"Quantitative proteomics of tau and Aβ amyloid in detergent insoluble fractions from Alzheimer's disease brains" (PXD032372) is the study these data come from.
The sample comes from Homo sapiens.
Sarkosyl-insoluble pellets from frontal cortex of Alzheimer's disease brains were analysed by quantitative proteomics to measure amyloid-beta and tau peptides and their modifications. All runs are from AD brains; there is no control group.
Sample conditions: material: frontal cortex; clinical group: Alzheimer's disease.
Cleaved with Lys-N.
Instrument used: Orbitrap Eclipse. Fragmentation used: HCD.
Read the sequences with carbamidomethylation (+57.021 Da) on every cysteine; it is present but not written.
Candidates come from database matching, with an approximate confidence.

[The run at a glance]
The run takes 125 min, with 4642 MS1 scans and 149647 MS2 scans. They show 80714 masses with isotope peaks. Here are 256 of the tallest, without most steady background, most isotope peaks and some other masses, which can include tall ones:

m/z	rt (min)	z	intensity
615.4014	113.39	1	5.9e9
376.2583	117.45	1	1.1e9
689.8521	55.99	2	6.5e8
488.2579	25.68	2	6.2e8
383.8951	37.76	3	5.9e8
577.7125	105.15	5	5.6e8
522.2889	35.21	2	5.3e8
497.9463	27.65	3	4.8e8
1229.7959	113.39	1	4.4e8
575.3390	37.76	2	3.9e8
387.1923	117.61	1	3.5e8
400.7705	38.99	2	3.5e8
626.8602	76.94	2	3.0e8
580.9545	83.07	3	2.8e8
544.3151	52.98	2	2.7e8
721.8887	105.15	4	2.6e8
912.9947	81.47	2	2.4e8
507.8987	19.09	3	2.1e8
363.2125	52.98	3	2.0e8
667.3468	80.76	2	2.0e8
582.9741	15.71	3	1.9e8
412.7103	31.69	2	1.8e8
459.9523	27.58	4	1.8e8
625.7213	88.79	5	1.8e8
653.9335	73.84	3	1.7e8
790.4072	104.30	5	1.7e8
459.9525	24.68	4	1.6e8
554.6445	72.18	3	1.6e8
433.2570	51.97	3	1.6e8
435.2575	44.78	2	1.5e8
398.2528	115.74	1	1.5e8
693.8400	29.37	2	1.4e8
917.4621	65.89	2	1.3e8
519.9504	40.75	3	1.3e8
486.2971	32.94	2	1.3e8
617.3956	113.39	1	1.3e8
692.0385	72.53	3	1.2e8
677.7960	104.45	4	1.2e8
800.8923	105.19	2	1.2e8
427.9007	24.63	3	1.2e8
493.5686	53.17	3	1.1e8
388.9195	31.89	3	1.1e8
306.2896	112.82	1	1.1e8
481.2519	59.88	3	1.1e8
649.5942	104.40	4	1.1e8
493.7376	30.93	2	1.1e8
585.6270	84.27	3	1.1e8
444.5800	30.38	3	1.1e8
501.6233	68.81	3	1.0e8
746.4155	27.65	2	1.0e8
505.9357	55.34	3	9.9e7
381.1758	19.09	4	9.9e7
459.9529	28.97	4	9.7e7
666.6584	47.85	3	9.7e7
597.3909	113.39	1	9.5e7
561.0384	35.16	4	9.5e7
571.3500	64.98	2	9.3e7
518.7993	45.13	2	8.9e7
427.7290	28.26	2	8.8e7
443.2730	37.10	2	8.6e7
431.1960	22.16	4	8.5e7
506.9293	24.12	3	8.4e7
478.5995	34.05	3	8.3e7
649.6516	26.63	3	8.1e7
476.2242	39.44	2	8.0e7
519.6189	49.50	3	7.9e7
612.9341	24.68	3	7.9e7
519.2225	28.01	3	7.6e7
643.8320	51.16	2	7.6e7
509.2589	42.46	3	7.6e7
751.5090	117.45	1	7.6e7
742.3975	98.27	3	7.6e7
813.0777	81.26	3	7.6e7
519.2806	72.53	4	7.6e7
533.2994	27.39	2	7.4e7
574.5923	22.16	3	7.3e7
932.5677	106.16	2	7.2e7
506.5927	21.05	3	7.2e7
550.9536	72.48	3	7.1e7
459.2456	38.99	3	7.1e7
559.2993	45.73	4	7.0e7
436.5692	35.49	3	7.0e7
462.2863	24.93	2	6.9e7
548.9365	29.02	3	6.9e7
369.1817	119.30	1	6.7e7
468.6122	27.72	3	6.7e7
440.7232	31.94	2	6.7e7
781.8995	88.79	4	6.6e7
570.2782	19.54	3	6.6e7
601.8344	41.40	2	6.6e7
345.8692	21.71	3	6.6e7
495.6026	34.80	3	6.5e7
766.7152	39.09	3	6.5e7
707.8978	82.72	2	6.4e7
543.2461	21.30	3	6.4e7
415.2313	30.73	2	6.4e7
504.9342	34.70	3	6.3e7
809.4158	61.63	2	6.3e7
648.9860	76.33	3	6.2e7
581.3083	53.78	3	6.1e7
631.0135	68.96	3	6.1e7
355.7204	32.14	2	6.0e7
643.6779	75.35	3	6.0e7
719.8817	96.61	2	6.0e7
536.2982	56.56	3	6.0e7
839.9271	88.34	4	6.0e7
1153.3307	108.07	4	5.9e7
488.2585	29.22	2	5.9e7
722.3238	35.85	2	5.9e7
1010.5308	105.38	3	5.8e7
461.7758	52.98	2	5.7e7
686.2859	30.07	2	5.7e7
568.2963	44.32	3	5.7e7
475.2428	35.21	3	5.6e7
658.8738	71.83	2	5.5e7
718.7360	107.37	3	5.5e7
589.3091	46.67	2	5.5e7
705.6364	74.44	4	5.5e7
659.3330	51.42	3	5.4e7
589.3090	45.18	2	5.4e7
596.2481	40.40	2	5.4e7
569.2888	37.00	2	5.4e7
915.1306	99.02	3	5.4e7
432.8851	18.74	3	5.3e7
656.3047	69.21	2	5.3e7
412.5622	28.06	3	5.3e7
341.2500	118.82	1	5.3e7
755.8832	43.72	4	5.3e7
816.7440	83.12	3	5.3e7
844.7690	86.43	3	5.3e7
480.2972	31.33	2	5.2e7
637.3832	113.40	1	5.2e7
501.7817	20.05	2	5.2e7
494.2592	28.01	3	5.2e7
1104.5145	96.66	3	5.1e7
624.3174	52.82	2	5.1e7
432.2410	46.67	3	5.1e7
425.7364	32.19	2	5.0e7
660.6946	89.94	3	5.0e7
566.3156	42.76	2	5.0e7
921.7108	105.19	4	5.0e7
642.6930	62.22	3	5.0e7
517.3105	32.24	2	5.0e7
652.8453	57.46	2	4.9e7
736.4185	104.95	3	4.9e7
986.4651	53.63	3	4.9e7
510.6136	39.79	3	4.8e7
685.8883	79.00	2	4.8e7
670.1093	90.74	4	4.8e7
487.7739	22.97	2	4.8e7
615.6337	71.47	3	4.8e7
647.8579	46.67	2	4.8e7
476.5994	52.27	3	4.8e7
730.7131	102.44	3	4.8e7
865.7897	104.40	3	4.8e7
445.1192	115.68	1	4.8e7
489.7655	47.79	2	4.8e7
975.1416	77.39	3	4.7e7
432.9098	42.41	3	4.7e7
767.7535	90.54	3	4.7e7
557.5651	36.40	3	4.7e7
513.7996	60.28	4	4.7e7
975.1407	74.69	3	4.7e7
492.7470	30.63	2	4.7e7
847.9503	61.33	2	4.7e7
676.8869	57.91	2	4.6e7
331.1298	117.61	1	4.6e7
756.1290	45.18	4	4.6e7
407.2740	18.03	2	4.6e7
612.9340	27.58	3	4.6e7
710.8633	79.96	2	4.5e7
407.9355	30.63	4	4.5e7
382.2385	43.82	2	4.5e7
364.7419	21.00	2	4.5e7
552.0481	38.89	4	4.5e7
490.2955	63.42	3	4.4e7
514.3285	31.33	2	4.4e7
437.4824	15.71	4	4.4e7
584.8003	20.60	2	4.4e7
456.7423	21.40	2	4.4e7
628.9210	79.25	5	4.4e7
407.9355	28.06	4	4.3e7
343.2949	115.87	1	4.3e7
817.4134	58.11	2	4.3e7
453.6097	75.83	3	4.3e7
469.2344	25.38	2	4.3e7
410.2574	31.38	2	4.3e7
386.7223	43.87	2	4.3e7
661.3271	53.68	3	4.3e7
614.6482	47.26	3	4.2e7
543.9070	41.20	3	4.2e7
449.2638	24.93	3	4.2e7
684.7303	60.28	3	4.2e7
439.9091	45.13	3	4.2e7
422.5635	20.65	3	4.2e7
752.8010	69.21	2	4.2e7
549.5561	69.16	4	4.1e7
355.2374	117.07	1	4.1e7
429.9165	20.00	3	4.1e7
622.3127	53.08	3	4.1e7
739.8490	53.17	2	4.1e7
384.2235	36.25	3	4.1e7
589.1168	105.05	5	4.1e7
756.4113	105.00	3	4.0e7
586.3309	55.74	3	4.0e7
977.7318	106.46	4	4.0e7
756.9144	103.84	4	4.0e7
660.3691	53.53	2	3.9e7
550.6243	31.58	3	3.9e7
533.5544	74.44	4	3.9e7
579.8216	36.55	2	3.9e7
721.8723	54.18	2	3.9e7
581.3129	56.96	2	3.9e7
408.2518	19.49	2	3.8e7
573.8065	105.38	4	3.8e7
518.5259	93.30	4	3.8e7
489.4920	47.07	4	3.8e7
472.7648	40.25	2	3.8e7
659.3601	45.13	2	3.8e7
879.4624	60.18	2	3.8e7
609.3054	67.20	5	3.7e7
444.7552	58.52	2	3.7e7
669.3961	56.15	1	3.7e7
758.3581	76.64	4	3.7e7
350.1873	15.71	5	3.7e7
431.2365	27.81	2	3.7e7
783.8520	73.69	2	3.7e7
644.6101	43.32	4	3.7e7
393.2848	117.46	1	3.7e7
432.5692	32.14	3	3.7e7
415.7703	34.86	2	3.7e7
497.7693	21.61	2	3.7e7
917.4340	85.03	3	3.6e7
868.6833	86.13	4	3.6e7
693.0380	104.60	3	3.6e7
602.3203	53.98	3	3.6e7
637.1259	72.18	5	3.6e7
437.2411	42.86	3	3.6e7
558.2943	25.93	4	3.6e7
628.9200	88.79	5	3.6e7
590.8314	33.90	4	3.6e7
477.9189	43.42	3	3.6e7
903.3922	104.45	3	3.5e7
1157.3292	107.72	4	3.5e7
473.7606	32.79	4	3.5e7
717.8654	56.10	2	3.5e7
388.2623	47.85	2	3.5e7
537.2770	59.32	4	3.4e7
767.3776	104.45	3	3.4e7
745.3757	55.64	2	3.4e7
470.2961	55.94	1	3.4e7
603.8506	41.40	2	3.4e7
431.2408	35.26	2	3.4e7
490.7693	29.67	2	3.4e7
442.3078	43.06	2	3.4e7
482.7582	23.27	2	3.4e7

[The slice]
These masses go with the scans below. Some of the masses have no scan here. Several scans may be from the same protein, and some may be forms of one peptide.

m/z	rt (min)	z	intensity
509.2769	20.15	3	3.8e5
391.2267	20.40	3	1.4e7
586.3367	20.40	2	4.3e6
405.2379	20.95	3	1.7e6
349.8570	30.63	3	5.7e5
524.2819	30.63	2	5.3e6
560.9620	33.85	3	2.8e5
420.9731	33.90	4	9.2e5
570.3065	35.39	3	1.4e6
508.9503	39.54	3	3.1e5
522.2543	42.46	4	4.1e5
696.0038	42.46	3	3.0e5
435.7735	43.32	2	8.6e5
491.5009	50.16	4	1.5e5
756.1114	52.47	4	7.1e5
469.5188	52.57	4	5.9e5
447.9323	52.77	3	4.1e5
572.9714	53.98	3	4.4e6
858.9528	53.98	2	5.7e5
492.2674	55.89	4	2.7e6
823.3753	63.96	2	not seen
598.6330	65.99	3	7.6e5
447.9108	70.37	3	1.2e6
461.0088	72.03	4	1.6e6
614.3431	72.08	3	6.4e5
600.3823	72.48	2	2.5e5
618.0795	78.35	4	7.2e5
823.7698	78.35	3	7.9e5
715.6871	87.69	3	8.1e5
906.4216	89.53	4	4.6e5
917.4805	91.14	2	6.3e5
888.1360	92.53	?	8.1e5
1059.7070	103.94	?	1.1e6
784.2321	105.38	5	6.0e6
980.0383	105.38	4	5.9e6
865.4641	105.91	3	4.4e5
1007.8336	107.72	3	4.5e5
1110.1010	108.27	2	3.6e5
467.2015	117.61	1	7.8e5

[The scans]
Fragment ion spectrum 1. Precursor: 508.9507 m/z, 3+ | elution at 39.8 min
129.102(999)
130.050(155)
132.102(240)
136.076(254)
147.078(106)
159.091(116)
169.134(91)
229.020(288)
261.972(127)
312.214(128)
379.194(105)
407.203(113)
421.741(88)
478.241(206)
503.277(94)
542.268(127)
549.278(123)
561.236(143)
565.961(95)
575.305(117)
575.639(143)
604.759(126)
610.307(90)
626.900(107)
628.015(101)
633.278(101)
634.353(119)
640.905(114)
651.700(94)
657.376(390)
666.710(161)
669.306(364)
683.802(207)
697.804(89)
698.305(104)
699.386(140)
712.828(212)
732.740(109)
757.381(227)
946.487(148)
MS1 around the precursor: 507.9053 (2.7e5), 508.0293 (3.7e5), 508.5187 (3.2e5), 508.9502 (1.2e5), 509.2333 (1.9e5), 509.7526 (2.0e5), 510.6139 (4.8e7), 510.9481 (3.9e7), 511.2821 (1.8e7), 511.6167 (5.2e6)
Fragment assignments: 132.102 (y1 +L); 946.487 (y8); 542.268 (y9++ +H); 503.277 (p-NH3+++)
What it could be:
1) KTIVHESERLEAL (85%)
2) anything else (15%)
Source protein: COP9 signalosome complex subunit 4 (COPS4, Q9BT78)

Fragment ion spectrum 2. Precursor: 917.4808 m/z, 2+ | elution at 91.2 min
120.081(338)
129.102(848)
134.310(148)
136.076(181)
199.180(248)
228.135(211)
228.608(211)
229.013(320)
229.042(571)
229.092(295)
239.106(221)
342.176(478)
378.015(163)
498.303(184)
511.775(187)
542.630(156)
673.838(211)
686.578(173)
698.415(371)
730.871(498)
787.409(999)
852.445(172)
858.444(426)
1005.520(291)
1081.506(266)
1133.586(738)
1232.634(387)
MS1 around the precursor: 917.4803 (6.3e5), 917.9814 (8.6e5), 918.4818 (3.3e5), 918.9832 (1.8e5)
Fragment assignments: 498.303 (b4); 698.415 (b6 +SL); 858.444 (b7 +C); 1005.520 (b8 +F); 1133.586 (b9 +Q); 1232.634 (b10 +V); 673.838 (b11++ +N); 730.871 (b12++ +N); 787.409 (b13++ +L); 228.135 (int(QV)); 229.092 (int(NN)); 342.176 (int(QVN)); 120.081 (immonium F)
What it could be:
1) KQIQSLCFQVNNLLE (99%)
Source protein: COP9 signalosome complex subunit 4 (COPS4, Q9BT78)

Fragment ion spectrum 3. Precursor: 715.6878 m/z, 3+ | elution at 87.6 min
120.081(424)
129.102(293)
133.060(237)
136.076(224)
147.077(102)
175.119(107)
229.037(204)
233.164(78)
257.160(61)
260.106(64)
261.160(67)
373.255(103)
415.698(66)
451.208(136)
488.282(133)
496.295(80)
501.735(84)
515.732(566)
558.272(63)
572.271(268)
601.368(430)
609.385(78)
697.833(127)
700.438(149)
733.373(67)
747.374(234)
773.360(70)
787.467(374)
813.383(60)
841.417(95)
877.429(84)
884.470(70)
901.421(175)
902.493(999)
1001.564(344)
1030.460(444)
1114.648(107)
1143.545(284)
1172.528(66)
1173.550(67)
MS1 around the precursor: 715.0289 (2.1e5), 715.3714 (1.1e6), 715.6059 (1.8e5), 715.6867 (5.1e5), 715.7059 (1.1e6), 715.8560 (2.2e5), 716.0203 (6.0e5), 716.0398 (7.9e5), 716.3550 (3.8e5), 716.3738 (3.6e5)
Fragment assignments: 133.060 (y1 +N); 257.160 (b2 +KQ); 841.417 (b8); 697.833 (b12++); 747.374 (b13++ +V); 120.081 (b2-H2O++); 136.076 (immonium Y)
What it could be:
1) KQGVNNAEKFDYVMQFLN (90%)
Source protein: Glutaminase kidney isoform, mitochondrial (GLS, O94925)

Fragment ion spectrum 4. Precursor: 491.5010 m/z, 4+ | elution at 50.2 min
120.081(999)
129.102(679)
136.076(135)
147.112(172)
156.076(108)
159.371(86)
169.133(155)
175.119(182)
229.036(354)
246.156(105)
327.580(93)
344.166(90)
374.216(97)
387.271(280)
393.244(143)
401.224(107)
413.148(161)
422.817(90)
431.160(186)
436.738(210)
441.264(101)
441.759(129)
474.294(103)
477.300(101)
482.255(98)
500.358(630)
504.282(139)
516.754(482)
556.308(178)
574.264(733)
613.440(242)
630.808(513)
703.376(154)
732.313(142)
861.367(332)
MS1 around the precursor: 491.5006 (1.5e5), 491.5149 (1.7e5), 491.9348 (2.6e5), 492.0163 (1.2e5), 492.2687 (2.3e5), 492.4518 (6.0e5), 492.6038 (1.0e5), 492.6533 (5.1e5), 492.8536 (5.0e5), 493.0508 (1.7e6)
Fragment assignments: 175.119 (y1 +R); 246.156 (y2 +A); 436.738 (y8++); 516.754 (y9++ +C); 574.264 (y10++ +D); 630.808 (y11++ +L); 556.308 (b5); 703.376 (b6 +F); 482.255 (b4-NH3); 120.081 (immonium F)
What it could be:
1) KEIQGFLDCAARAQEAR (99%)
Source protein: Small ribosomal subunit protein mS37 (CHCHD1, Q96BP2)

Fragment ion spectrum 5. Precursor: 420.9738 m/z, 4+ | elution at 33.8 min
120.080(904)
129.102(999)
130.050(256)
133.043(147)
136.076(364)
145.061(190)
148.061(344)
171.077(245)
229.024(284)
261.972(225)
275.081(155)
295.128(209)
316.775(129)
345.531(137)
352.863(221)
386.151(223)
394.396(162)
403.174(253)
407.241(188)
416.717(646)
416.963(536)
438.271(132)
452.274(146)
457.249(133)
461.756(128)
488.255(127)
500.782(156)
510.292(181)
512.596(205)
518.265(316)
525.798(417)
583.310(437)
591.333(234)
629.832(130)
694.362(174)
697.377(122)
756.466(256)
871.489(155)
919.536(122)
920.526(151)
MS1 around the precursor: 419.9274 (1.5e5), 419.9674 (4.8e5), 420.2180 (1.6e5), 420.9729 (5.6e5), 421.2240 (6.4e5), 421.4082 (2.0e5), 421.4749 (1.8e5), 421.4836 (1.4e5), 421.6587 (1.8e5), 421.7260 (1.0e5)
Fragment assignments: 148.061 (y1 +E); 295.128 (y2 +F); 461.756 (y7++); 525.798 (y8++ +K); 583.310 (y9++ +D); 518.265 (y13+++); 403.174 (b4); 629.832 (b11++); 130.050 (y1-H2O); 386.151 (b4-NH3); 416.717 (p-NH3++++); 275.081 (int(CGG)); 120.080 (immonium F); 133.043 (immonium C(cam))
What it could be:
1) KCGGIDKRTIEKFE (99%)
Source protein: Elongation factor 1-alpha 2 (EEF1A2, Q05639) (or a close relative)

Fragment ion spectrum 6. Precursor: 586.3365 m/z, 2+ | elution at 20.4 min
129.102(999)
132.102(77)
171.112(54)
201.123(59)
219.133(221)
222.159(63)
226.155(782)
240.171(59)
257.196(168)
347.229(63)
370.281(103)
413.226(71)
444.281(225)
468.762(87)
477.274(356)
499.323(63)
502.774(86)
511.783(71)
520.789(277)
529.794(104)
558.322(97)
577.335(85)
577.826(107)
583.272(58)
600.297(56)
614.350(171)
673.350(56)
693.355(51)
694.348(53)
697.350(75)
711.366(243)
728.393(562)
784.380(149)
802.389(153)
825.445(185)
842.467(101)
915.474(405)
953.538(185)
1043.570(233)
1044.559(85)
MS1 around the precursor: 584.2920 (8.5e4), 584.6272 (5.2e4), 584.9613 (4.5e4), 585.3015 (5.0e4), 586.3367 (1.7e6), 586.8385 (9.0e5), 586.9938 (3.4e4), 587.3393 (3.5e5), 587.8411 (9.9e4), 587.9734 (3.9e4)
Fragment assignments: 132.102 (y1 +L); 219.133 (y2 +S); 347.229 (y3 +K); 444.281 (y4 +P); 558.322 (y5 +N); 673.350 (y6 +D); 802.389 (y7 +E); 915.474 (y8 +L); 1043.570 (y9 +K); 257.196 (b2 +KK); 370.281 (b3 +L); 499.323 (b4 +E); 614.350 (b5 +D); 728.393 (b6 +N); 825.445 (b7 +P); 413.226 (b7++); 953.538 (b8 +K); 477.274 (b8++); 520.789 (b9++ +S); 201.123 (y2-H2O); 784.380 (y7-H2O); 240.171 (b2-NH3); 711.366 (b6-NH3); 468.762 (b8-NH3++); 511.783 (b9-H2O++); 577.335 (p-H2O++); 577.826 (p-NH3++); 226.155 (int(PK))
What it could be:
1) KKLEDNPKSL (99%)
Source protein: Elongation factor 1-alpha 2 (EEF1A2, Q05639)

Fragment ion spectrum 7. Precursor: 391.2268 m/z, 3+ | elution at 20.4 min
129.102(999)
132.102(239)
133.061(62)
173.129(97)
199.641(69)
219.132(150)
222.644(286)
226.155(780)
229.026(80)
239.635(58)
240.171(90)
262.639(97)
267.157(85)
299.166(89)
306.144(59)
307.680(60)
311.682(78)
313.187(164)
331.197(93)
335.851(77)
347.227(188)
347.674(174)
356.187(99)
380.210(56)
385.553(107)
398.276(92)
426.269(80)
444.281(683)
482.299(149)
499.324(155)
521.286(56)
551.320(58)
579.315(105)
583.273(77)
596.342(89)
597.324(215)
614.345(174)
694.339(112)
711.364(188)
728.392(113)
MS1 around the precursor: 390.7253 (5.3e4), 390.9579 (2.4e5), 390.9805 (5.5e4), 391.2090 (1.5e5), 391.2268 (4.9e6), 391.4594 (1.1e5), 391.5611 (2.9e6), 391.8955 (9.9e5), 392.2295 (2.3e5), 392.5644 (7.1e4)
The same neutral mass as scan 6, at another charge and at about the same time. Shared peaks include that scan's b4, b5, b6, y1, y2, y3 and y4.
Fragment assignments: 132.102 (y1 +L); 219.132 (y2 +S); 347.227 (y3 +K); 444.281 (y4 +P); 222.644 (y4++); 129.102 (b2++ +KK); 499.324 (b4 +LE); 614.345 (b5 +D); 307.680 (b5++); 728.392 (b6 +N); 426.269 (y4-H2O); 240.171 (b2-NH3); 482.299 (b4-NH3); 596.342 (b5-H2O); 597.324 (b5-NH3); 299.166 (b5-NH3++); 711.364 (b6-NH3); 356.187 (b6-NH3++); 385.553 (p-NH3+++); 226.155 (int(PK)); 313.187 (int(PKS))
What it could be:
1) KKLEDNPKSL (99%)
Source protein: Elongation factor 1-alpha 2 (EEF1A2, Q05639)

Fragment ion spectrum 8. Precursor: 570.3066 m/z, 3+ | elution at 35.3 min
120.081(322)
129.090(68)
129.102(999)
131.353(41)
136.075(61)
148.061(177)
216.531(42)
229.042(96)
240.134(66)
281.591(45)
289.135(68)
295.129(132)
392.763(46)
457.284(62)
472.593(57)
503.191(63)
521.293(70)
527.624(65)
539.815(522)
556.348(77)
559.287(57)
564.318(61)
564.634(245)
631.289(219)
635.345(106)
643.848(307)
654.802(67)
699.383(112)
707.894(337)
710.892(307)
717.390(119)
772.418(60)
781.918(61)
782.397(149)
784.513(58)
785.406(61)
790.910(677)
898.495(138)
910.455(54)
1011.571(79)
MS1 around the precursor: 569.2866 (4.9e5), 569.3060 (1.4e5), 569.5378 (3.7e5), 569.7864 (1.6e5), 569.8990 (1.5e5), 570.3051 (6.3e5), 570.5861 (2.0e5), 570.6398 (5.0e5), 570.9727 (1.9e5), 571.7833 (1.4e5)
Fragment assignments: 148.061 (y1 +E); 295.129 (y2 +F); 539.815 (y8++); 710.892 (y12++); 790.910 (y13++ +C); 289.135 (b2 +KC); 631.289 (b6); 643.848 (b11++); 707.894 (b12++ +K); 782.397 (y13-NH3++); 699.383 (b12-NH3++); 772.418 (b13-H2O++); 564.634 (p-NH3+++); 120.081 (immonium F)
What it could be:
1) KCGGIDKR(me2)TIEKFE (20%)
2) KCGGIDK(me2)RTIEKFE (15%)
3) anything else (65%)
The site of the modification is ambiguous.
Source protein: Elongation factor 1-alpha 2 (EEF1A2, Q05639) (or a close relative), if the peptide is right

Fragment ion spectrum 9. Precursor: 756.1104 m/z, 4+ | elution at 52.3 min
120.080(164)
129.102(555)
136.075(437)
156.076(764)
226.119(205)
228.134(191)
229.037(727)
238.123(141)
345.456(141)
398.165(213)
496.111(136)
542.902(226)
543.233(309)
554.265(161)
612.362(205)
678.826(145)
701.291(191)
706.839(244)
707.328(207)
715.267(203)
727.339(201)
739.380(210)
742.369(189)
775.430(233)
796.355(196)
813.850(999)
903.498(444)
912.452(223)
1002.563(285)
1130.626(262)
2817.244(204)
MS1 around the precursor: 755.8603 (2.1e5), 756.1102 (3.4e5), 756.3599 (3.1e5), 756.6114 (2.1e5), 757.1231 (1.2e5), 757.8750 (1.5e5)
Fragment assignments: 156.076 (y1 +H); 727.339 (y6); 912.452 (y8 +GK); 701.291 (y13++); 813.850 (y15++ +PQ); 542.902 (y15+++); 612.362 (b5); 775.430 (b6 +Y); 903.498 (b7 +Q); 1002.563 (b8 +V); 1130.626 (b9 +Q); 226.119 (int(PQ)); 228.134 (int(QV)); 398.165 (int(PQGD)); 136.075 (immonium Y); 543.233 (y15+++ M+1)
What it could be:
1) KILQEYQVQYTPQGDSDN(deam)GKENQTVH picked at isotope +1 (90%)
Source protein: Glutaminase kidney isoform, mitochondrial (GLS, O94925)

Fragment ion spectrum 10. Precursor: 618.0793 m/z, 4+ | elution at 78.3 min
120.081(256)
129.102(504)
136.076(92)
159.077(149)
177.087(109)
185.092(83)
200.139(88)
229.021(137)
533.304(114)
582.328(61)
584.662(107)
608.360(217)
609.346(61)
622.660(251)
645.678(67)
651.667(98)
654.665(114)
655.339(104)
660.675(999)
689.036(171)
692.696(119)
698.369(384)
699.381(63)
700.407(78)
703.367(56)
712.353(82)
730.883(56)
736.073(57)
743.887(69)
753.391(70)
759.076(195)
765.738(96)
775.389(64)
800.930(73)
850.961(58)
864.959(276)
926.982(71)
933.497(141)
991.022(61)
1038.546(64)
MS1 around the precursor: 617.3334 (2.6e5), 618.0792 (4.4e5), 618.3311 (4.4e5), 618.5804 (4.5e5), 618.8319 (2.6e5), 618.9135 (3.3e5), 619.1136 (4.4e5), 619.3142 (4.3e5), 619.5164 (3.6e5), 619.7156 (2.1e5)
Fragment assignments: 177.087 (y2 +AS); 200.139 (b2 +KA); 864.959 (b17++); 933.497 (b18++ +H); 622.660 (b18+++); 660.675 (b19+++ +N); 698.369 (b20+++ +L); 159.077 (y2-H2O); 1038.546 (b20-NH3++)
What it could be:
1) KATTADGSSILDRAVIEHNLLSAS (90%)
Source protein: COP9 signalosome complex subunit 4 (COPS4, Q9BT78)

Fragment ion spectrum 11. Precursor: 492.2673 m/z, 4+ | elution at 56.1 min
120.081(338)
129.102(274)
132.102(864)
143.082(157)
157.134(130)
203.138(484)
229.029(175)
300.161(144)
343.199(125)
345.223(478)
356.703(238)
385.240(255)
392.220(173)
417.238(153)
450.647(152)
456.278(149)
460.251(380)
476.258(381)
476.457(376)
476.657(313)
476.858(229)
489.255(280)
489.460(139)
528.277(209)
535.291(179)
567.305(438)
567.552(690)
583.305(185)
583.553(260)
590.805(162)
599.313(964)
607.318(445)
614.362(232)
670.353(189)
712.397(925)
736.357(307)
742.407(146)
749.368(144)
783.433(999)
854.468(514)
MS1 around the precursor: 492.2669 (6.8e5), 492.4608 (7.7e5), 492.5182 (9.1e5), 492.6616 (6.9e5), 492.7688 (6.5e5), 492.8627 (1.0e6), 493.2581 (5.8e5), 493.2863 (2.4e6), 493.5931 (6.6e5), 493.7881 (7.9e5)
Fragment assignments: 132.102 (y1 +L); 567.305 (y10++); 129.102 (b2++ +KK); 583.305 (b15+++); 120.081 (immonium F)
What it could be:
1) KKTDFVNSRTAKAYHSL (65%)
2) anything else (35%)
Source protein: Plakophilin-2 (PKP2, Q99959), if the peptide is right
Probably mixed in: KDVLTGQEFDVRA [z=3] - 343.199 (b3); 345.223 (y3); 456.278 (b4); 460.251 (y4); 607.318 (y5); 736.357 (y6); 742.407 (b7)

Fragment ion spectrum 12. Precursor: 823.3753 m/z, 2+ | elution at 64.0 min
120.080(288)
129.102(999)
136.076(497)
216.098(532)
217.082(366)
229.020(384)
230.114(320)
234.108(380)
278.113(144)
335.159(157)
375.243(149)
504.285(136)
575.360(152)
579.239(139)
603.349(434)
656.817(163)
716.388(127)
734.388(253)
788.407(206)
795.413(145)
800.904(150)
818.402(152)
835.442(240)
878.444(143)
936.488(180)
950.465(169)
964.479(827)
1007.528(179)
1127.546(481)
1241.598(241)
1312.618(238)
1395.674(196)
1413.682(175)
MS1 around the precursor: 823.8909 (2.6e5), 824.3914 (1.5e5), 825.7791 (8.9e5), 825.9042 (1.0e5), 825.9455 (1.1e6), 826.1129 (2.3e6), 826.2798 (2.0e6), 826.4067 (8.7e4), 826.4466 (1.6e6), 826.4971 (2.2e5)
Fragment assignments: -
What it could be: no peptide assigned

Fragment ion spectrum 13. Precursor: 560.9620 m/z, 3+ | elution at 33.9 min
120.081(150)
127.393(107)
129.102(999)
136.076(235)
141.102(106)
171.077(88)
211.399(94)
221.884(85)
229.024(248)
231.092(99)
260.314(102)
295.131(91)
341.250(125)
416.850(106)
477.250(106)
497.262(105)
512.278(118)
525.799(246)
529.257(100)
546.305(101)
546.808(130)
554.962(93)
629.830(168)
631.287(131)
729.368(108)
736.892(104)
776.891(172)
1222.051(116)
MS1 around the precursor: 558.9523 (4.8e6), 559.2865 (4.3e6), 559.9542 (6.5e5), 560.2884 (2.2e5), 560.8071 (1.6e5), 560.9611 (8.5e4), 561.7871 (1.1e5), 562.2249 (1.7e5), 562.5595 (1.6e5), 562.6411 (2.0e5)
The same neutral mass as scan 5, in a different charge state and at about the same time. The peaks in common include that scan's b11++, y2 and y8++.
Fragment assignments: 295.131 (y2 +FE); 525.799 (y8++); 776.891 (y13++); 631.287 (b6); 629.830 (b11++); 554.962 (p-H2O+++); 120.081 (immonium F)
What it could be:
1) KCGGIDKRTIEKFE (90%)
Source protein: Elongation factor 1-alpha 2 (EEF1A2, Q05639) (or a close relative)

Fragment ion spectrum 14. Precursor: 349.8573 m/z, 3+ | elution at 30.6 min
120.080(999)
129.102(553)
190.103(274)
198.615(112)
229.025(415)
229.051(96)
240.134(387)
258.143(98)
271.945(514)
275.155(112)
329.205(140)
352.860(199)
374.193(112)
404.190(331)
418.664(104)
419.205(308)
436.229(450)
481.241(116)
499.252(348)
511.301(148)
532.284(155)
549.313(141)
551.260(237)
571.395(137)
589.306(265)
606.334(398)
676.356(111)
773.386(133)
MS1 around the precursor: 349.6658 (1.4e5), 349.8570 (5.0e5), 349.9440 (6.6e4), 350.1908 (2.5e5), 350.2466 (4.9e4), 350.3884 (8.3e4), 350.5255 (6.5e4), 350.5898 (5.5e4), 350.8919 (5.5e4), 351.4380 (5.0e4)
Fragment assignments: 436.229 (y3 +RFN); 549.313 (y4 +L); 606.334 (y5 +G); 258.143 (b2 +KE); 499.252 (b5 +PSG); 419.205 (y3-NH3); 532.284 (y4-NH3); 589.306 (y5-NH3); 773.386 (y7-NH3); 240.134 (b2-H2O); 481.241 (b5-H2O); 511.301 (int(PSGLR)); 120.080 (immonium F)
What it could be:
1) KEPSGLRFN (99%)
Source protein: Glutaminase kidney isoform, mitochondrial (GLS, O94925)

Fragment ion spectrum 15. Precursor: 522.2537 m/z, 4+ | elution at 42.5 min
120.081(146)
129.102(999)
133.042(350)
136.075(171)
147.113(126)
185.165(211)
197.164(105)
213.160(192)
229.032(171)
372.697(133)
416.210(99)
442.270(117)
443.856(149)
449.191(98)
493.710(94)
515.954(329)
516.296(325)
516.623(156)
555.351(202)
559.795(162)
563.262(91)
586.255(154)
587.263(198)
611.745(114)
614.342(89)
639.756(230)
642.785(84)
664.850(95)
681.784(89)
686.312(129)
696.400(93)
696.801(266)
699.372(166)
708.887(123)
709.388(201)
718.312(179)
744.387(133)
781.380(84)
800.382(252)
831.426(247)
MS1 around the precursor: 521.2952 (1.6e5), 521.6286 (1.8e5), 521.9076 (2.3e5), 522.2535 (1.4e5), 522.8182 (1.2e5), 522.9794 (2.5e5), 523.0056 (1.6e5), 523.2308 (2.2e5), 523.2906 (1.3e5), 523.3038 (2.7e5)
Fragment assignments: 449.191 (y3 +NRC); 586.255 (y4 +H); 800.382 (y6 +TI); 587.263 (y9++ +CNV); 686.312 (y11++ +PT); 442.270 (b4); 555.351 (b5 +I); 133.042 (immonium C(cam))
What it could be:
1) KEALICPTCNVTIHNRC (90%)
Source protein: Rho guanine nucleotide exchange factor 2 (ARHGEF2, Q92974)

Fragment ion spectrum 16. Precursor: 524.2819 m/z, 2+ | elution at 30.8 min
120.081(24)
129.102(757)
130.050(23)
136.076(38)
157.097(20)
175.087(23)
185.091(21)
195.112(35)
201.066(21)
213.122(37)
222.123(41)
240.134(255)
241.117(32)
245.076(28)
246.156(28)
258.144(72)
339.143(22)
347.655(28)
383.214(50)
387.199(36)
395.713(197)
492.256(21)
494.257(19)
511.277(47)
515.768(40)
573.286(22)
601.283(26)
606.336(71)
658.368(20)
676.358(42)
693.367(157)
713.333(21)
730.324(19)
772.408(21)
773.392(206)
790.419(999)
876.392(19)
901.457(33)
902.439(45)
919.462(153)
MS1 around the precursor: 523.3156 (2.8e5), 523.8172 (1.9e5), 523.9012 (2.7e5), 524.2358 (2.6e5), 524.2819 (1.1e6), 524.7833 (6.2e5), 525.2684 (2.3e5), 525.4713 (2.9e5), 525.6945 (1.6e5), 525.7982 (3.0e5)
Fragment assignments: 606.336 (y5); 693.367 (y6 +S); 790.419 (y7 +P); 395.713 (y7++); 919.462 (y8 +E); 258.144 (b2 +KE); 772.408 (y7-H2O); 773.392 (y7-NH3); 387.199 (y7-NH3++); 901.457 (y8-H2O); 902.439 (y8-NH3); 240.134 (b2-H2O); 241.117 (b2-NH3); 515.768 (p-NH3++); 157.097 (int(PS-CO)); 185.091 (int(PS)); 658.368 (int(PSGLRF)); 120.081 (immonium F)
What it could be:
1) KEPSGLRFN (99%)
Source protein: Glutaminase kidney isoform, mitochondrial (GLS, O94925)

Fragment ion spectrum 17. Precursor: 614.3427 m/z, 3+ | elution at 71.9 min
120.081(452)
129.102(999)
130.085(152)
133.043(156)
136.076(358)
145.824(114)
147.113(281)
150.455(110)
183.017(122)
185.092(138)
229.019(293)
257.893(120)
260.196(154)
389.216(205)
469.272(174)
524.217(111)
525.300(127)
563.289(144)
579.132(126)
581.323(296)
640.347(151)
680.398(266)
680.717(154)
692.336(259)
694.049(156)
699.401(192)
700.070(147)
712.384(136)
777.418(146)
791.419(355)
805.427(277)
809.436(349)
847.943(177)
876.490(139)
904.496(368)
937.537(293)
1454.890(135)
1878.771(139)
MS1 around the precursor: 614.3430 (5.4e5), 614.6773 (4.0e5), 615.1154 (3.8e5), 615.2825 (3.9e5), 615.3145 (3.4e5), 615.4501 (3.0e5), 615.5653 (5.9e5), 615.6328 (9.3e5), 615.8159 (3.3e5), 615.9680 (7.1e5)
Fragment assignments: 147.113 (y1 +K); 260.196 (y2 +I); 581.323 (y5 +SAY); 680.398 (y6 +V); 809.436 (y7 +E); 937.537 (y8 +K); 469.272 (y8++); 563.289 (b4); 692.336 (b5 +E); 805.427 (b6 +I); 904.496 (b7 +V); 791.419 (b13++); 847.943 (b14++ +I); 129.102 (y1-H2O); 130.085 (y1-NH3); 876.490 (a7); 136.076 (immonium Y)
What it could be:
1) KRYDEIVKEVSAYIK (99%)
Source protein: Elongation factor 1-alpha 2 (EEF1A2, Q05639)

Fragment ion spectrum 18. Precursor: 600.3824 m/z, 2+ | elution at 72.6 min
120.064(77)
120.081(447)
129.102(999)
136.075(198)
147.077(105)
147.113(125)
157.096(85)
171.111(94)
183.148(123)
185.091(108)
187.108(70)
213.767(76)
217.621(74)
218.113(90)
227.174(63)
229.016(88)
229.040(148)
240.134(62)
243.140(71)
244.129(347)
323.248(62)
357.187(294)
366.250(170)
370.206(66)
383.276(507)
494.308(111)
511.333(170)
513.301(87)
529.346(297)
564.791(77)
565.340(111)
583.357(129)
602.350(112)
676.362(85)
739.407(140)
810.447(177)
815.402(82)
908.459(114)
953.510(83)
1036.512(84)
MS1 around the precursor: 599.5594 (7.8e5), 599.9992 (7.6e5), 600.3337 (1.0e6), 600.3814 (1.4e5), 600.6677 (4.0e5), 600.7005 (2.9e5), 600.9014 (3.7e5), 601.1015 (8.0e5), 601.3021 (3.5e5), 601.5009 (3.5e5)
Fragment assignments: -
What it could be: unassigned

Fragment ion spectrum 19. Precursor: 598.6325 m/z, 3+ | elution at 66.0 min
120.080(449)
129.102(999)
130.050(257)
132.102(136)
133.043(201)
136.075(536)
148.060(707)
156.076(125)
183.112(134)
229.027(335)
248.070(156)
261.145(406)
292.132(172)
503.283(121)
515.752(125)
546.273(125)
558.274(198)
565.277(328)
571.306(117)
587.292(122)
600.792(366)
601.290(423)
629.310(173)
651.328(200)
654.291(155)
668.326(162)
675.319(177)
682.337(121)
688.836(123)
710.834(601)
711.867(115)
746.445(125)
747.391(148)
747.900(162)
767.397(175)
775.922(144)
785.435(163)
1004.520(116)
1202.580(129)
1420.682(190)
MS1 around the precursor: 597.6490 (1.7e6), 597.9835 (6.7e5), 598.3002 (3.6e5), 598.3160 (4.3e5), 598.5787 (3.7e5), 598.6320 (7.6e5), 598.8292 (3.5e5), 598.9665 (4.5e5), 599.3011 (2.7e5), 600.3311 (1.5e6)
Fragment assignments: 148.060 (y1 +E); 261.145 (y2 +L); 565.277 (b9++); 600.792 (b10++ +A); 682.337 (b11++ +Y); 1420.682 (b12 +G); 710.834 (b12++); 130.050 (y1-H2O); 292.132 (int(AYG)); 133.043 (immonium C(cam)); 136.075 (immonium Y); 601.290 (b10++ M+1)
What it could be:
1) KDERCQQLAAYGILE (90%)
Source protein: COP9 signalosome complex subunit 4 (COPS4, Q9BT78)

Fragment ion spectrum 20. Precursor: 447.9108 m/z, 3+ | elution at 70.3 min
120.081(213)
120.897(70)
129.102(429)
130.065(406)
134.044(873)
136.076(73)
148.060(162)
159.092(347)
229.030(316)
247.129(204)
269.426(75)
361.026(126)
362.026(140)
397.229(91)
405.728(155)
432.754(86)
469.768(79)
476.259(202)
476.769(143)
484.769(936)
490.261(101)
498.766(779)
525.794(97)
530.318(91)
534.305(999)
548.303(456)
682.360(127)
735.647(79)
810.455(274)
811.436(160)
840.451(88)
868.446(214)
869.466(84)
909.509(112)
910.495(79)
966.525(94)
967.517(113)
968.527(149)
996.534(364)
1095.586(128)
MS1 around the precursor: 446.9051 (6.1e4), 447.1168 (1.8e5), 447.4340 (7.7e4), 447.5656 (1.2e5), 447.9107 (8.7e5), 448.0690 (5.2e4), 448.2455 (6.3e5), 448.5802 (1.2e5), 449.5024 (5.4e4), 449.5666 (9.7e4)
Fragment assignments: 134.044 (y1 +D); 247.129 (y2 +L); 810.455 (b7); 405.728 (b7++); 996.534 (b8 +W); 498.766 (b8++); 1095.586 (b9 +V); 548.303 (b9++); 490.261 (b8-NH3++); 120.081 (immonium F); 136.076 (immonium Y); 159.092 (immonium W)
What it could be:
1) KGSFK(me2)YAWVLD (35%)
2) anything else (65%)
Source protein: Elongation factor 1-alpha 2 (EEF1A2, Q05639) (or a close relative), if the peptide is right

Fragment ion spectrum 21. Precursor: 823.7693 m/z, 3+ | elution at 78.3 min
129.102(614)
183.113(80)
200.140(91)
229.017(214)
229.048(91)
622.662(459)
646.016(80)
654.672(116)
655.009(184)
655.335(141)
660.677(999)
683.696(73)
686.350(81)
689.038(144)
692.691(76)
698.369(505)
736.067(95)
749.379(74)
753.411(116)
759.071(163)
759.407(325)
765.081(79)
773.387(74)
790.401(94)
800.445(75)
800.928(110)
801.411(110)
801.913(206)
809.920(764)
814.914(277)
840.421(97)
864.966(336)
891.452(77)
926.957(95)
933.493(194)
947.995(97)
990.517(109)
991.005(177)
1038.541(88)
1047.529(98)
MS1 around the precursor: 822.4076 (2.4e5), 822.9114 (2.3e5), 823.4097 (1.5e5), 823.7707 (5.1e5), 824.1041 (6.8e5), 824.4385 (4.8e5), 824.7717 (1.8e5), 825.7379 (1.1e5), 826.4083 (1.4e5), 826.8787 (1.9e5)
The same neutral mass as scan 10, in a different charge state and at about the same time. Recurring here: scan 10's b2, b17++ and b18++.
Fragment assignments: 200.140 (b2 +KA); 800.445 (b16++); 864.966 (b17++ +E); 933.493 (b18++ +H); 990.517 (b19++ +N); 183.113 (b2-NH3); 1038.541 (b20-NH3++)
What it could be:
1) KATTADGSSILDRAVIEHNLLSAS (60%)
2) anything else (40%)
Source protein: COP9 signalosome complex subunit 4 (COPS4, Q9BT78), if the peptide is right

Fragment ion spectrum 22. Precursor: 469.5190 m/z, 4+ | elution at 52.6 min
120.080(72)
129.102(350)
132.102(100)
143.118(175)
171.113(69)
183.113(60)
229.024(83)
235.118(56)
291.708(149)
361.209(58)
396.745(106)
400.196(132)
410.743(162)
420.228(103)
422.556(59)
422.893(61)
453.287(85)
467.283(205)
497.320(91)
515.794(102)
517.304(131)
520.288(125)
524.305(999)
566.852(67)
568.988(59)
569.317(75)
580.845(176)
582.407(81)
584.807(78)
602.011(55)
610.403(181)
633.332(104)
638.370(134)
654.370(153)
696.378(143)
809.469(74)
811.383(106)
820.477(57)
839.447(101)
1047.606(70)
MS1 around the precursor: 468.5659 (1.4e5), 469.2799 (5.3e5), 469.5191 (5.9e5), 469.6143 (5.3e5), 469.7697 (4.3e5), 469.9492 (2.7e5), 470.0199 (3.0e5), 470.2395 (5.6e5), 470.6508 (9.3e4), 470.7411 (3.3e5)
Fragment assignments: -
What it could be: no reliable match

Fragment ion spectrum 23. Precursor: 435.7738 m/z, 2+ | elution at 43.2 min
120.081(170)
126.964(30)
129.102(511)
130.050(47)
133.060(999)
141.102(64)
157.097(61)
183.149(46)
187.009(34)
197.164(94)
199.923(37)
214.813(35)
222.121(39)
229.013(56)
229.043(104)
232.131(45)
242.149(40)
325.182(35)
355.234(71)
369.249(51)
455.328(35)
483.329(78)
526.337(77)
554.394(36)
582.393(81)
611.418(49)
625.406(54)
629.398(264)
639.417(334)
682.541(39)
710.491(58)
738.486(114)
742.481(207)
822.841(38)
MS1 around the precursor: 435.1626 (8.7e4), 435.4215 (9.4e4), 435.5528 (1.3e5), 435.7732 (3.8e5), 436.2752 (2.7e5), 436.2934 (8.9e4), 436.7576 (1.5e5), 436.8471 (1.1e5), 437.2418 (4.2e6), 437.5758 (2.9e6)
Fragment assignments: 133.060 (y1 +N); 232.131 (y2 +V); 483.329 (b4); 582.393 (b5 +V); 639.417 (b6 +G); 738.486 (b7 +V); 611.418 (a6); 710.491 (a7); 129.102 (int(VG-CO)); 157.097 (int(VG)); 242.149 (int(QL)); 355.234 (int(QLI)); 369.249 (int(IVGV))
What it could be:
1) KQLIVGVN (99%)
Source protein: Elongation factor 1-alpha 2 (EEF1A2, Q05639) (or a close relative)

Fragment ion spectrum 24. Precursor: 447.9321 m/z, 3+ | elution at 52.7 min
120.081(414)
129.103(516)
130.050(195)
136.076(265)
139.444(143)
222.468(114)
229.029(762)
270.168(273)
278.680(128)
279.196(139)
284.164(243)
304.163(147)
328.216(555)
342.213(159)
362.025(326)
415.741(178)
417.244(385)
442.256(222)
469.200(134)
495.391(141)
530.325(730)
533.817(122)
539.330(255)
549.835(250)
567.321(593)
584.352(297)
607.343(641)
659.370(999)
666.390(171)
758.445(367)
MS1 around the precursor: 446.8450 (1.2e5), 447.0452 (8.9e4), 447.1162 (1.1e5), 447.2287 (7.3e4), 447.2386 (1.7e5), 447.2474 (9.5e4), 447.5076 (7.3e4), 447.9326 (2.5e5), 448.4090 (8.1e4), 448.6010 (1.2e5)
Fragment assignments: 304.163 (y2 +RE); 417.244 (y3 +L); 530.325 (y4 +L); 659.370 (y5 +E); 758.445 (y6 +V); 549.835 (y9++ +RAL); 607.343 (y10++ +D); 584.352 (b5); 342.213 (b6++ +V); 130.050 (y1-H2O); 567.321 (b5-NH3); 284.164 (b5-NH3++); 666.390 (b6-NH3); 442.256 (p-NH3+++)
What it could be:
1) KDRALVELLRE (99%)
Source protein: Rho guanine nucleotide exchange factor 2 (ARHGEF2, Q92974)

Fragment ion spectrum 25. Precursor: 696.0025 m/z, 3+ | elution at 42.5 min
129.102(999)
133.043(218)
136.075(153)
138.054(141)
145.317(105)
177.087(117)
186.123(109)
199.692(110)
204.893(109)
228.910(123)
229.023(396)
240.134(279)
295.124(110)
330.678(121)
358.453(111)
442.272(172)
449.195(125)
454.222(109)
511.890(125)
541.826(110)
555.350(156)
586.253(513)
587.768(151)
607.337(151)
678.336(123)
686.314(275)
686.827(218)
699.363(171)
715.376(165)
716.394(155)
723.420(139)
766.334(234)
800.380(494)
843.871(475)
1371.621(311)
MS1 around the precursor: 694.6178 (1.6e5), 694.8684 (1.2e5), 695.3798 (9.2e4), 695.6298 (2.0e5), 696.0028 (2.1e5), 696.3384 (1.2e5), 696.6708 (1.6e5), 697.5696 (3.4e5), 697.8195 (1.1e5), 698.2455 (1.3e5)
The same neutral mass as scan 15, in a different charge state and at about the same time. Shared peaks include scan 15's b4, b5, y3, y4, y6 and y11++.
Fragment assignments: 449.195 (y3 +NRC); 586.253 (y4 +H); 800.380 (y6 +TI); 1371.621 (y11); 686.314 (y11++); 766.334 (y12++ +C); 442.272 (b4); 555.350 (b5 +I); 715.376 (b6 +C); 240.134 (b2-H2O); 133.043 (immonium C(cam))
What it could be:
1) KEALICPTCNVTIHNRC (90%)
Source protein: Rho guanine nucleotide exchange factor 2 (ARHGEF2, Q92974)

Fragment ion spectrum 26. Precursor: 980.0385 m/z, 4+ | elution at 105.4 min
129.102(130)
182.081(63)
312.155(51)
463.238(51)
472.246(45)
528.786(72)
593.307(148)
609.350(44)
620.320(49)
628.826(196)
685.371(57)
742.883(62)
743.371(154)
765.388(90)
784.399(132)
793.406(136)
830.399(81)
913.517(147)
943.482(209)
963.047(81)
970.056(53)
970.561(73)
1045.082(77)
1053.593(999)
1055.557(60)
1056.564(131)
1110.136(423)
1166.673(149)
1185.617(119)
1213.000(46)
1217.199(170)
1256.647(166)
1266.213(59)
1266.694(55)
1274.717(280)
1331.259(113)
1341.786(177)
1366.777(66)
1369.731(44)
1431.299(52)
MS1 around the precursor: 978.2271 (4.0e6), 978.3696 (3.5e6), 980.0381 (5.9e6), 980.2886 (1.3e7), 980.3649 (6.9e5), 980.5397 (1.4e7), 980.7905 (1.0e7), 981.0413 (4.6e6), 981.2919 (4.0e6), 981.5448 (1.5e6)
Fragment assignments: 182.081 (y1 +Y); 1341.786 (y11); 1053.593 (y18++); 1110.136 (y19++ +L); 1166.673 (y20++ +I); 1217.199 (y21++ +T); 1274.717 (y22++ +D); 1331.259 (y23++ +L); 1366.777 (y24++ +A); 1431.299 (y25++ +E); 743.371 (b8); 830.399 (b9 +S); 943.482 (b10 +L); 472.246 (b10++); 1056.564 (b11 +L); 528.786 (b11++); 1185.617 (b12 +E); 593.307 (b12++); 1256.647 (b13 +A); 628.826 (b13++); 1369.731 (b14 +L); 685.371 (b14++); 742.883 (b15++ +D); 793.406 (b16++ +T); 1213.000 (b34+++); 1266.213 (y22-NH3++); 463.238 (b10-H2O++); 620.320 (b13-NH3++); 784.399 (b16-H2O++)
What it could be:
1) KEGNASGVSLLEALDTILPPTRPTDKPLRLPLQDVY (90%)
Source protein: Elongation factor 1-alpha 2 (EEF1A2, Q05639)

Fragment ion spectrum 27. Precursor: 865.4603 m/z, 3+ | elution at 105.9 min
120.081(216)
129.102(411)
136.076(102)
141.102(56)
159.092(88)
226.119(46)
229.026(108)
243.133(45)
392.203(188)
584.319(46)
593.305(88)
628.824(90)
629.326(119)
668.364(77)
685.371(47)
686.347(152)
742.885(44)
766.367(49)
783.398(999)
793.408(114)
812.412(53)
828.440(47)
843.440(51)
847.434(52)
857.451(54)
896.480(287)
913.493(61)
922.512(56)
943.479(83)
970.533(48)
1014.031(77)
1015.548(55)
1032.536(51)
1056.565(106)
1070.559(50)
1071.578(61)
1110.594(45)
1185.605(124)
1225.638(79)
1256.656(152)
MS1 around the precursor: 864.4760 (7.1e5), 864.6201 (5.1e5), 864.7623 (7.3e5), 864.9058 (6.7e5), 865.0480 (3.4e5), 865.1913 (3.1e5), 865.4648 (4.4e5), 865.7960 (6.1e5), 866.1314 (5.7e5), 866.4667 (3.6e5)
Against scan 26, this peptide measures about 1322.77 Da lighter. The peaks in common include that scan's b11, b12, b12++, b13, b13++, b14++, b15++ and b16++. Shifted by that mass, divided by the ion's charge: scan 26's y18++ to 392.203 (y7++ here).
Fragment assignments: 686.347 (y6); 783.398 (y7 +P); 392.203 (y7++); 896.480 (y8 +L); 1110.594 (y10 +TI); 1225.638 (y11 +D); 943.479 (b10); 1056.565 (b11 +L); 1185.605 (b12 +E); 593.305 (b12++); 1256.656 (b13 +A); 628.824 (b13++); 685.371 (b14++ +L); 742.885 (b15++ +D); 793.408 (b16++ +T); 766.367 (y7-NH3); 243.133 (int(LE)); 629.326 (b13++ M+1)
What it could be:
1) KEGNASGVSLLEALDTILPPTRPTD (90%)
Source protein: Elongation factor 1-alpha 2 (EEF1A2, Q05639)

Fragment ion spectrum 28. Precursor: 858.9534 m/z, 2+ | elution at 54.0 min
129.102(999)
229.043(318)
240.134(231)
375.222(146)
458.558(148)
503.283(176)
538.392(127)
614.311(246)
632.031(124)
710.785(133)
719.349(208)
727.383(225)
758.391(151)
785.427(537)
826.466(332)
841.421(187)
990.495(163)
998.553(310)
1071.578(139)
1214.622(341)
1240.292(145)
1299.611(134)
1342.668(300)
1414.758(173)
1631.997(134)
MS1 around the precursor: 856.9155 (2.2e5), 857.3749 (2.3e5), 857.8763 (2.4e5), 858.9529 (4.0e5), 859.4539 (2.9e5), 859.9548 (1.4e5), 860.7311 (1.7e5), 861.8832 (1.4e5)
Fragment assignments: 375.222 (y3 +KVE); 503.283 (y4 +Q); 719.349 (y6 +TD); 990.495 (y9 +VTA); 1414.758 (y13); 614.311 (b6); 826.466 (b8 +LV); 998.553 (b10 +TA); 1214.622 (b12 +TD); 1342.668 (b13 +Q); 785.427 (b15++ +KV); 727.383 (b14-NH3++)
What it could be:
1) KSSPVDLVTATDQKVE (99%)
Source protein: Inositol monophosphatase 1 (IMPA1, P29218)

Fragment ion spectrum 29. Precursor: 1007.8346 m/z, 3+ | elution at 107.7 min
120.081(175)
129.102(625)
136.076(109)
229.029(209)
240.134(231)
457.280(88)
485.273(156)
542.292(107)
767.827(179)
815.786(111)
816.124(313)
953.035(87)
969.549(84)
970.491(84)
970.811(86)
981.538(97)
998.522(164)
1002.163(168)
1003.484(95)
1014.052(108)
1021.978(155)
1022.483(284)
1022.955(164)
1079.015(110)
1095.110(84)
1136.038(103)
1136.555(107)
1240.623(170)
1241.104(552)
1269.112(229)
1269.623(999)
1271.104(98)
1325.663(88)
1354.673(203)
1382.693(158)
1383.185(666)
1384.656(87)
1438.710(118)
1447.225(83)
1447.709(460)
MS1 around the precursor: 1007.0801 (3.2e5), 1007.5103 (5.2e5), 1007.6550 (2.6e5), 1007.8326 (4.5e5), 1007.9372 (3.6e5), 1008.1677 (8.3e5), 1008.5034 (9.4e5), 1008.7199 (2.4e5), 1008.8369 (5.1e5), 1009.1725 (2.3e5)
Fragment assignments: 1240.623 (y23++); 1269.112 (y24++ +G); 1325.663 (y25++ +L); 1382.693 (y26++ +N); 1447.225 (y27++ +E); 485.273 (b4); 542.292 (b5 +G); 970.491 (y9-H2O); 1438.710 (y27-NH3++); 240.134 (b2-H2O); 1136.555 (b10-H2O); 457.280 (a4); 1002.163 (p-NH3+++)
What it could be:
1) KENLGPRM(ox)DPPLGEPEGSLGWVLPNTAM (60%)
2) anything else (40%)
Source protein: Ras-related GTP-binding protein B (RRAGB, Q5VZM2), if the peptide is right

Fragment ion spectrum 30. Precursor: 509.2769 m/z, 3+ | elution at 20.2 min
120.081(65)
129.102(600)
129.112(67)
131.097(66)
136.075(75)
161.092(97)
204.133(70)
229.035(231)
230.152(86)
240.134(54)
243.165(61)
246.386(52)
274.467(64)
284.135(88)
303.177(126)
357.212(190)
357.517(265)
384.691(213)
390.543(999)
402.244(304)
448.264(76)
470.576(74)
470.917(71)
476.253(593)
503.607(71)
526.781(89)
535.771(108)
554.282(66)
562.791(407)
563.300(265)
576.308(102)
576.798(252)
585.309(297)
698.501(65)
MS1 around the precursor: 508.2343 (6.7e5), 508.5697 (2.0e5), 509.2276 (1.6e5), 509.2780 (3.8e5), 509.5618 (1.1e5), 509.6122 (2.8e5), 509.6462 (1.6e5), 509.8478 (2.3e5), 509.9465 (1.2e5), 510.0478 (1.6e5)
Fragment assignments: 402.244 (y3 +QRV); 585.309 (y10++); 390.543 (y10+++); 357.212 (b3 +KLD); 562.791 (b10++); 576.308 (y10-H2O++); 576.798 (y10-NH3++); 554.282 (b10-NH3++); 503.607 (p-NH3+++); 129.112 (immonium R)
What it could be:
1) KLDPRREGGDQRV (90%)
Source protein: Glutaminase kidney isoform, mitochondrial (GLS, O94925)

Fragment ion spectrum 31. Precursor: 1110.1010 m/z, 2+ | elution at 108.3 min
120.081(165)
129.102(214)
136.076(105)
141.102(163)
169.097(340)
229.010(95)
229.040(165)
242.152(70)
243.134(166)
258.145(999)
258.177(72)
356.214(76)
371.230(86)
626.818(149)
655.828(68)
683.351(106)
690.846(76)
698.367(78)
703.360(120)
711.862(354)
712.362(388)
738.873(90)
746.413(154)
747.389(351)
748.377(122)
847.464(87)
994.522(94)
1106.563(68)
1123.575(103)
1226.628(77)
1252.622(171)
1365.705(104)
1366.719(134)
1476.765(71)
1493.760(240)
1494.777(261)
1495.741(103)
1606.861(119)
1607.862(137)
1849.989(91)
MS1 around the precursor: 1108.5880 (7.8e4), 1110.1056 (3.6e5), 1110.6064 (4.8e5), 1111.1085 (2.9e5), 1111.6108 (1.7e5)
Fragment assignments: 258.145 (y3 +PAA); 371.230 (y4 +I); 746.413 (b6); 847.464 (b7 +T); 994.522 (b8 +F); 1123.575 (b9 +E); 1252.622 (b10 +E); 626.818 (b10++); 1365.705 (b11 +L); 683.351 (b11++); 711.862 (b12++ +G); 1493.760 (b13 +A); 747.389 (b13++); 1606.861 (b14 +L); 1106.563 (b9-NH3); 703.360 (b12-NH3++); 1476.765 (b13-NH3); 738.873 (b13-NH3++); 141.102 (int(PA-CO)); 169.097 (int(PA)); 242.152 (int(LGA)); 243.134 (int(EL)); 356.214 (int(LLE)); 120.081 (immonium F); 136.076 (immonium Y); 712.362 (b12++ M+1); 1366.719 (b11 M+1); 1607.862 (b14 M+1)
What it could be:
1) KLYNNITFEELGALLEIPAA (99%)
Source protein: COP9 signalosome complex subunit 4 (COPS4, Q9BT78)

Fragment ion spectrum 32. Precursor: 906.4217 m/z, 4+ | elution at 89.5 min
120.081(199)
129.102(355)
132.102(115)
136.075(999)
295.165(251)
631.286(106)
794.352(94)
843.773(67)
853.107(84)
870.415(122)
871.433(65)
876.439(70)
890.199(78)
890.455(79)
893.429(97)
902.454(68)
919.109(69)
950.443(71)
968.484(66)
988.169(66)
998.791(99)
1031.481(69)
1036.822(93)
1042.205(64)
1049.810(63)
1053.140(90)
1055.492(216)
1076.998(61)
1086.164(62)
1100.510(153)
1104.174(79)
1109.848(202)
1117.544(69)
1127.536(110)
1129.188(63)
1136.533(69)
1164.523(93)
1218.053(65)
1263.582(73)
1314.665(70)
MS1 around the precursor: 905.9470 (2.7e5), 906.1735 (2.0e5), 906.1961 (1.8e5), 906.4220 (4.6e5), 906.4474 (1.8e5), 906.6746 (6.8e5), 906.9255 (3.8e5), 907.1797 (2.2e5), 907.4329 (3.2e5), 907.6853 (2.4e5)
Fragment assignments: 132.102 (y1 +L); 295.165 (y2 +Y); 1076.998 (y18++); 1127.536 (y19++ +T); 1263.582 (y22++ +SNA); 631.286 (b6); 794.352 (b7 +Y); 893.429 (b8 +V); 950.443 (b9 +G); 1036.822 (b28+++); 1164.523 (b31+++ +GYY); 120.081 (immonium F); 136.075 (immonium Y)
What it could be:
1) KMAGNEYVGFSNATFQSERESGDRN(deam)FAIGYYL (65%)
2) KMAGNEYVGFSNATFQ(deam)SERESGDRNFAIGYYL (15%)
3) anything else (20%)
The site of the modification is ambiguous.
Source protein: Glutaminase kidney isoform, mitochondrial (GLS, O94925), if the peptide is right

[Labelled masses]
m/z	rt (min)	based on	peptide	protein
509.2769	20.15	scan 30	KLDPRREGGDQRV	GLS
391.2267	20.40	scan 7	KKLEDNPKSL	EEF1A2
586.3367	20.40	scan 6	KKLEDNPKSL	EEF1A2
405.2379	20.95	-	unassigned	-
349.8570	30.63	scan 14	KEPSGLRFN	GLS
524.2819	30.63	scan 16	KEPSGLRFN	GLS
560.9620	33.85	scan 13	KCGGIDKRTIEKFE	EEF1A2 (or a close relative)
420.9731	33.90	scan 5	KCGGIDKRTIEKFE	EEF1A2 (or a close relative)
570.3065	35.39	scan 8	KCGGIDKR(me2)TIEKFE (only a guess)	EEF1A2 (or a close relative), if the peptide is right
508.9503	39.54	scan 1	KTIVHESERLEAL	COPS4
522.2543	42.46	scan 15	KEALICPTCNVTIHNRC	ARHGEF2
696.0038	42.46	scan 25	KEALICPTCNVTIHNRC	ARHGEF2
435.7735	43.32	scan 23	KQLIVGVN	EEF1A2 (or a close relative)
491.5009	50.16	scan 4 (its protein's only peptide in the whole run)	KEIQGFLDCAARAQEAR	CHCHD1 (rests on one peptide)
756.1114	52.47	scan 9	KILQEYQVQYTPQGDSDN(deam)GKENQTVH picked at isotope +1	GLS
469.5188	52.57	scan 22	unassigned	-
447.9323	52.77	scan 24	KDRALVELLRE	ARHGEF2
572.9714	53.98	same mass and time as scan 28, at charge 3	KSSPVDLVTATDQKVE	IMPA1
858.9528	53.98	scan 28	KSSPVDLVTATDQKVE	IMPA1
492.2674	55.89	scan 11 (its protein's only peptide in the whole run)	KKTDFVNSRTAKAYHSL (uncertain)	PKP2, if the peptide is right (rests on one peptide)
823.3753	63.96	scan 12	unassigned	-
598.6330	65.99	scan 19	KDERCQQLAAYGILE	COPS4
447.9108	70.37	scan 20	KGSFK(me2)YAWVLD (only a guess)	EEF1A2 (or a close relative), if the peptide is right
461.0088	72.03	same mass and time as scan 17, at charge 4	KRYDEIVKEVSAYIK	EEF1A2
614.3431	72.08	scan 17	KRYDEIVKEVSAYIK	EEF1A2
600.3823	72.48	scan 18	unassigned	-
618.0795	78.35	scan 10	KATTADGSSILDRAVIEHNLLSAS	COPS4
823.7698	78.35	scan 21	KATTADGSSILDRAVIEHNLLSAS (uncertain)	COPS4, if the peptide is right
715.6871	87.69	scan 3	KQGVNNAEKFDYVMQFLN	GLS
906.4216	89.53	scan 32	KMAGNEYVGFSNATFQSERESGDRN(deam)FAIGYYL (uncertain)	GLS, if the peptide is right
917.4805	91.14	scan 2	KQIQSLCFQVNNLLE	COPS4
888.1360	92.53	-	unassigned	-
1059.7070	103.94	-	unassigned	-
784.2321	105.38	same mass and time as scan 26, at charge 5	KEGNASGVSLLEALDTILPPTRPTDKPLRLPLQDVY	EEF1A2
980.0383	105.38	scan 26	KEGNASGVSLLEALDTILPPTRPTDKPLRLPLQDVY	EEF1A2
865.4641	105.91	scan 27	KEGNASGVSLLEALDTILPPTRPTD	EEF1A2
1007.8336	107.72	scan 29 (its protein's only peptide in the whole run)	KENLGPRM(ox)DPPLGEPEGSLGWVLPNTAM (uncertain)	RRAGB, if the peptide is right (rests on one peptide)
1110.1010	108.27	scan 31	KLYNNITFEELGALLEIPAA	COPS4
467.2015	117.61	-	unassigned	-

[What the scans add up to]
- Scans 1, 2, 10, 19 and 31: 5 peptides of COP9 signalosome complex subunit 4 (COPS4, Q9BT78). These scans cover residues 214-226, 251-265, 290-333 and 372-386 of its 406 residues. Scan 21 may belong here too.
- Scans 3, 9, 14, 16 and 30: 4 peptides of Glutaminase kidney isoform, mitochondrial (GLS, O94925). These scans cover residues 311-319, 346-363, 539-551 and 637-662 of its 669 residues. Scan 32 may belong here too.
- Scans 5, 6, 7, 13, 17, 23, 26 and 27: 6 peptides of Elongation factor 1-alpha 2 (EEF1A2, Q05639). These scans cover residues 30-43, 146-153, 165-179, 219-254 and 385-394 of its 463 residues. 2 of the peptides could also come from a close relative. Scans 8 and 20 may belong here too.
- Scans 15, 24 and 25: 2 peptides of Rho guanine nucleotide exchange factor 2 (ARHGEF2, Q92974). These scans cover residues 63-79 and 600-610 of its 986 residues.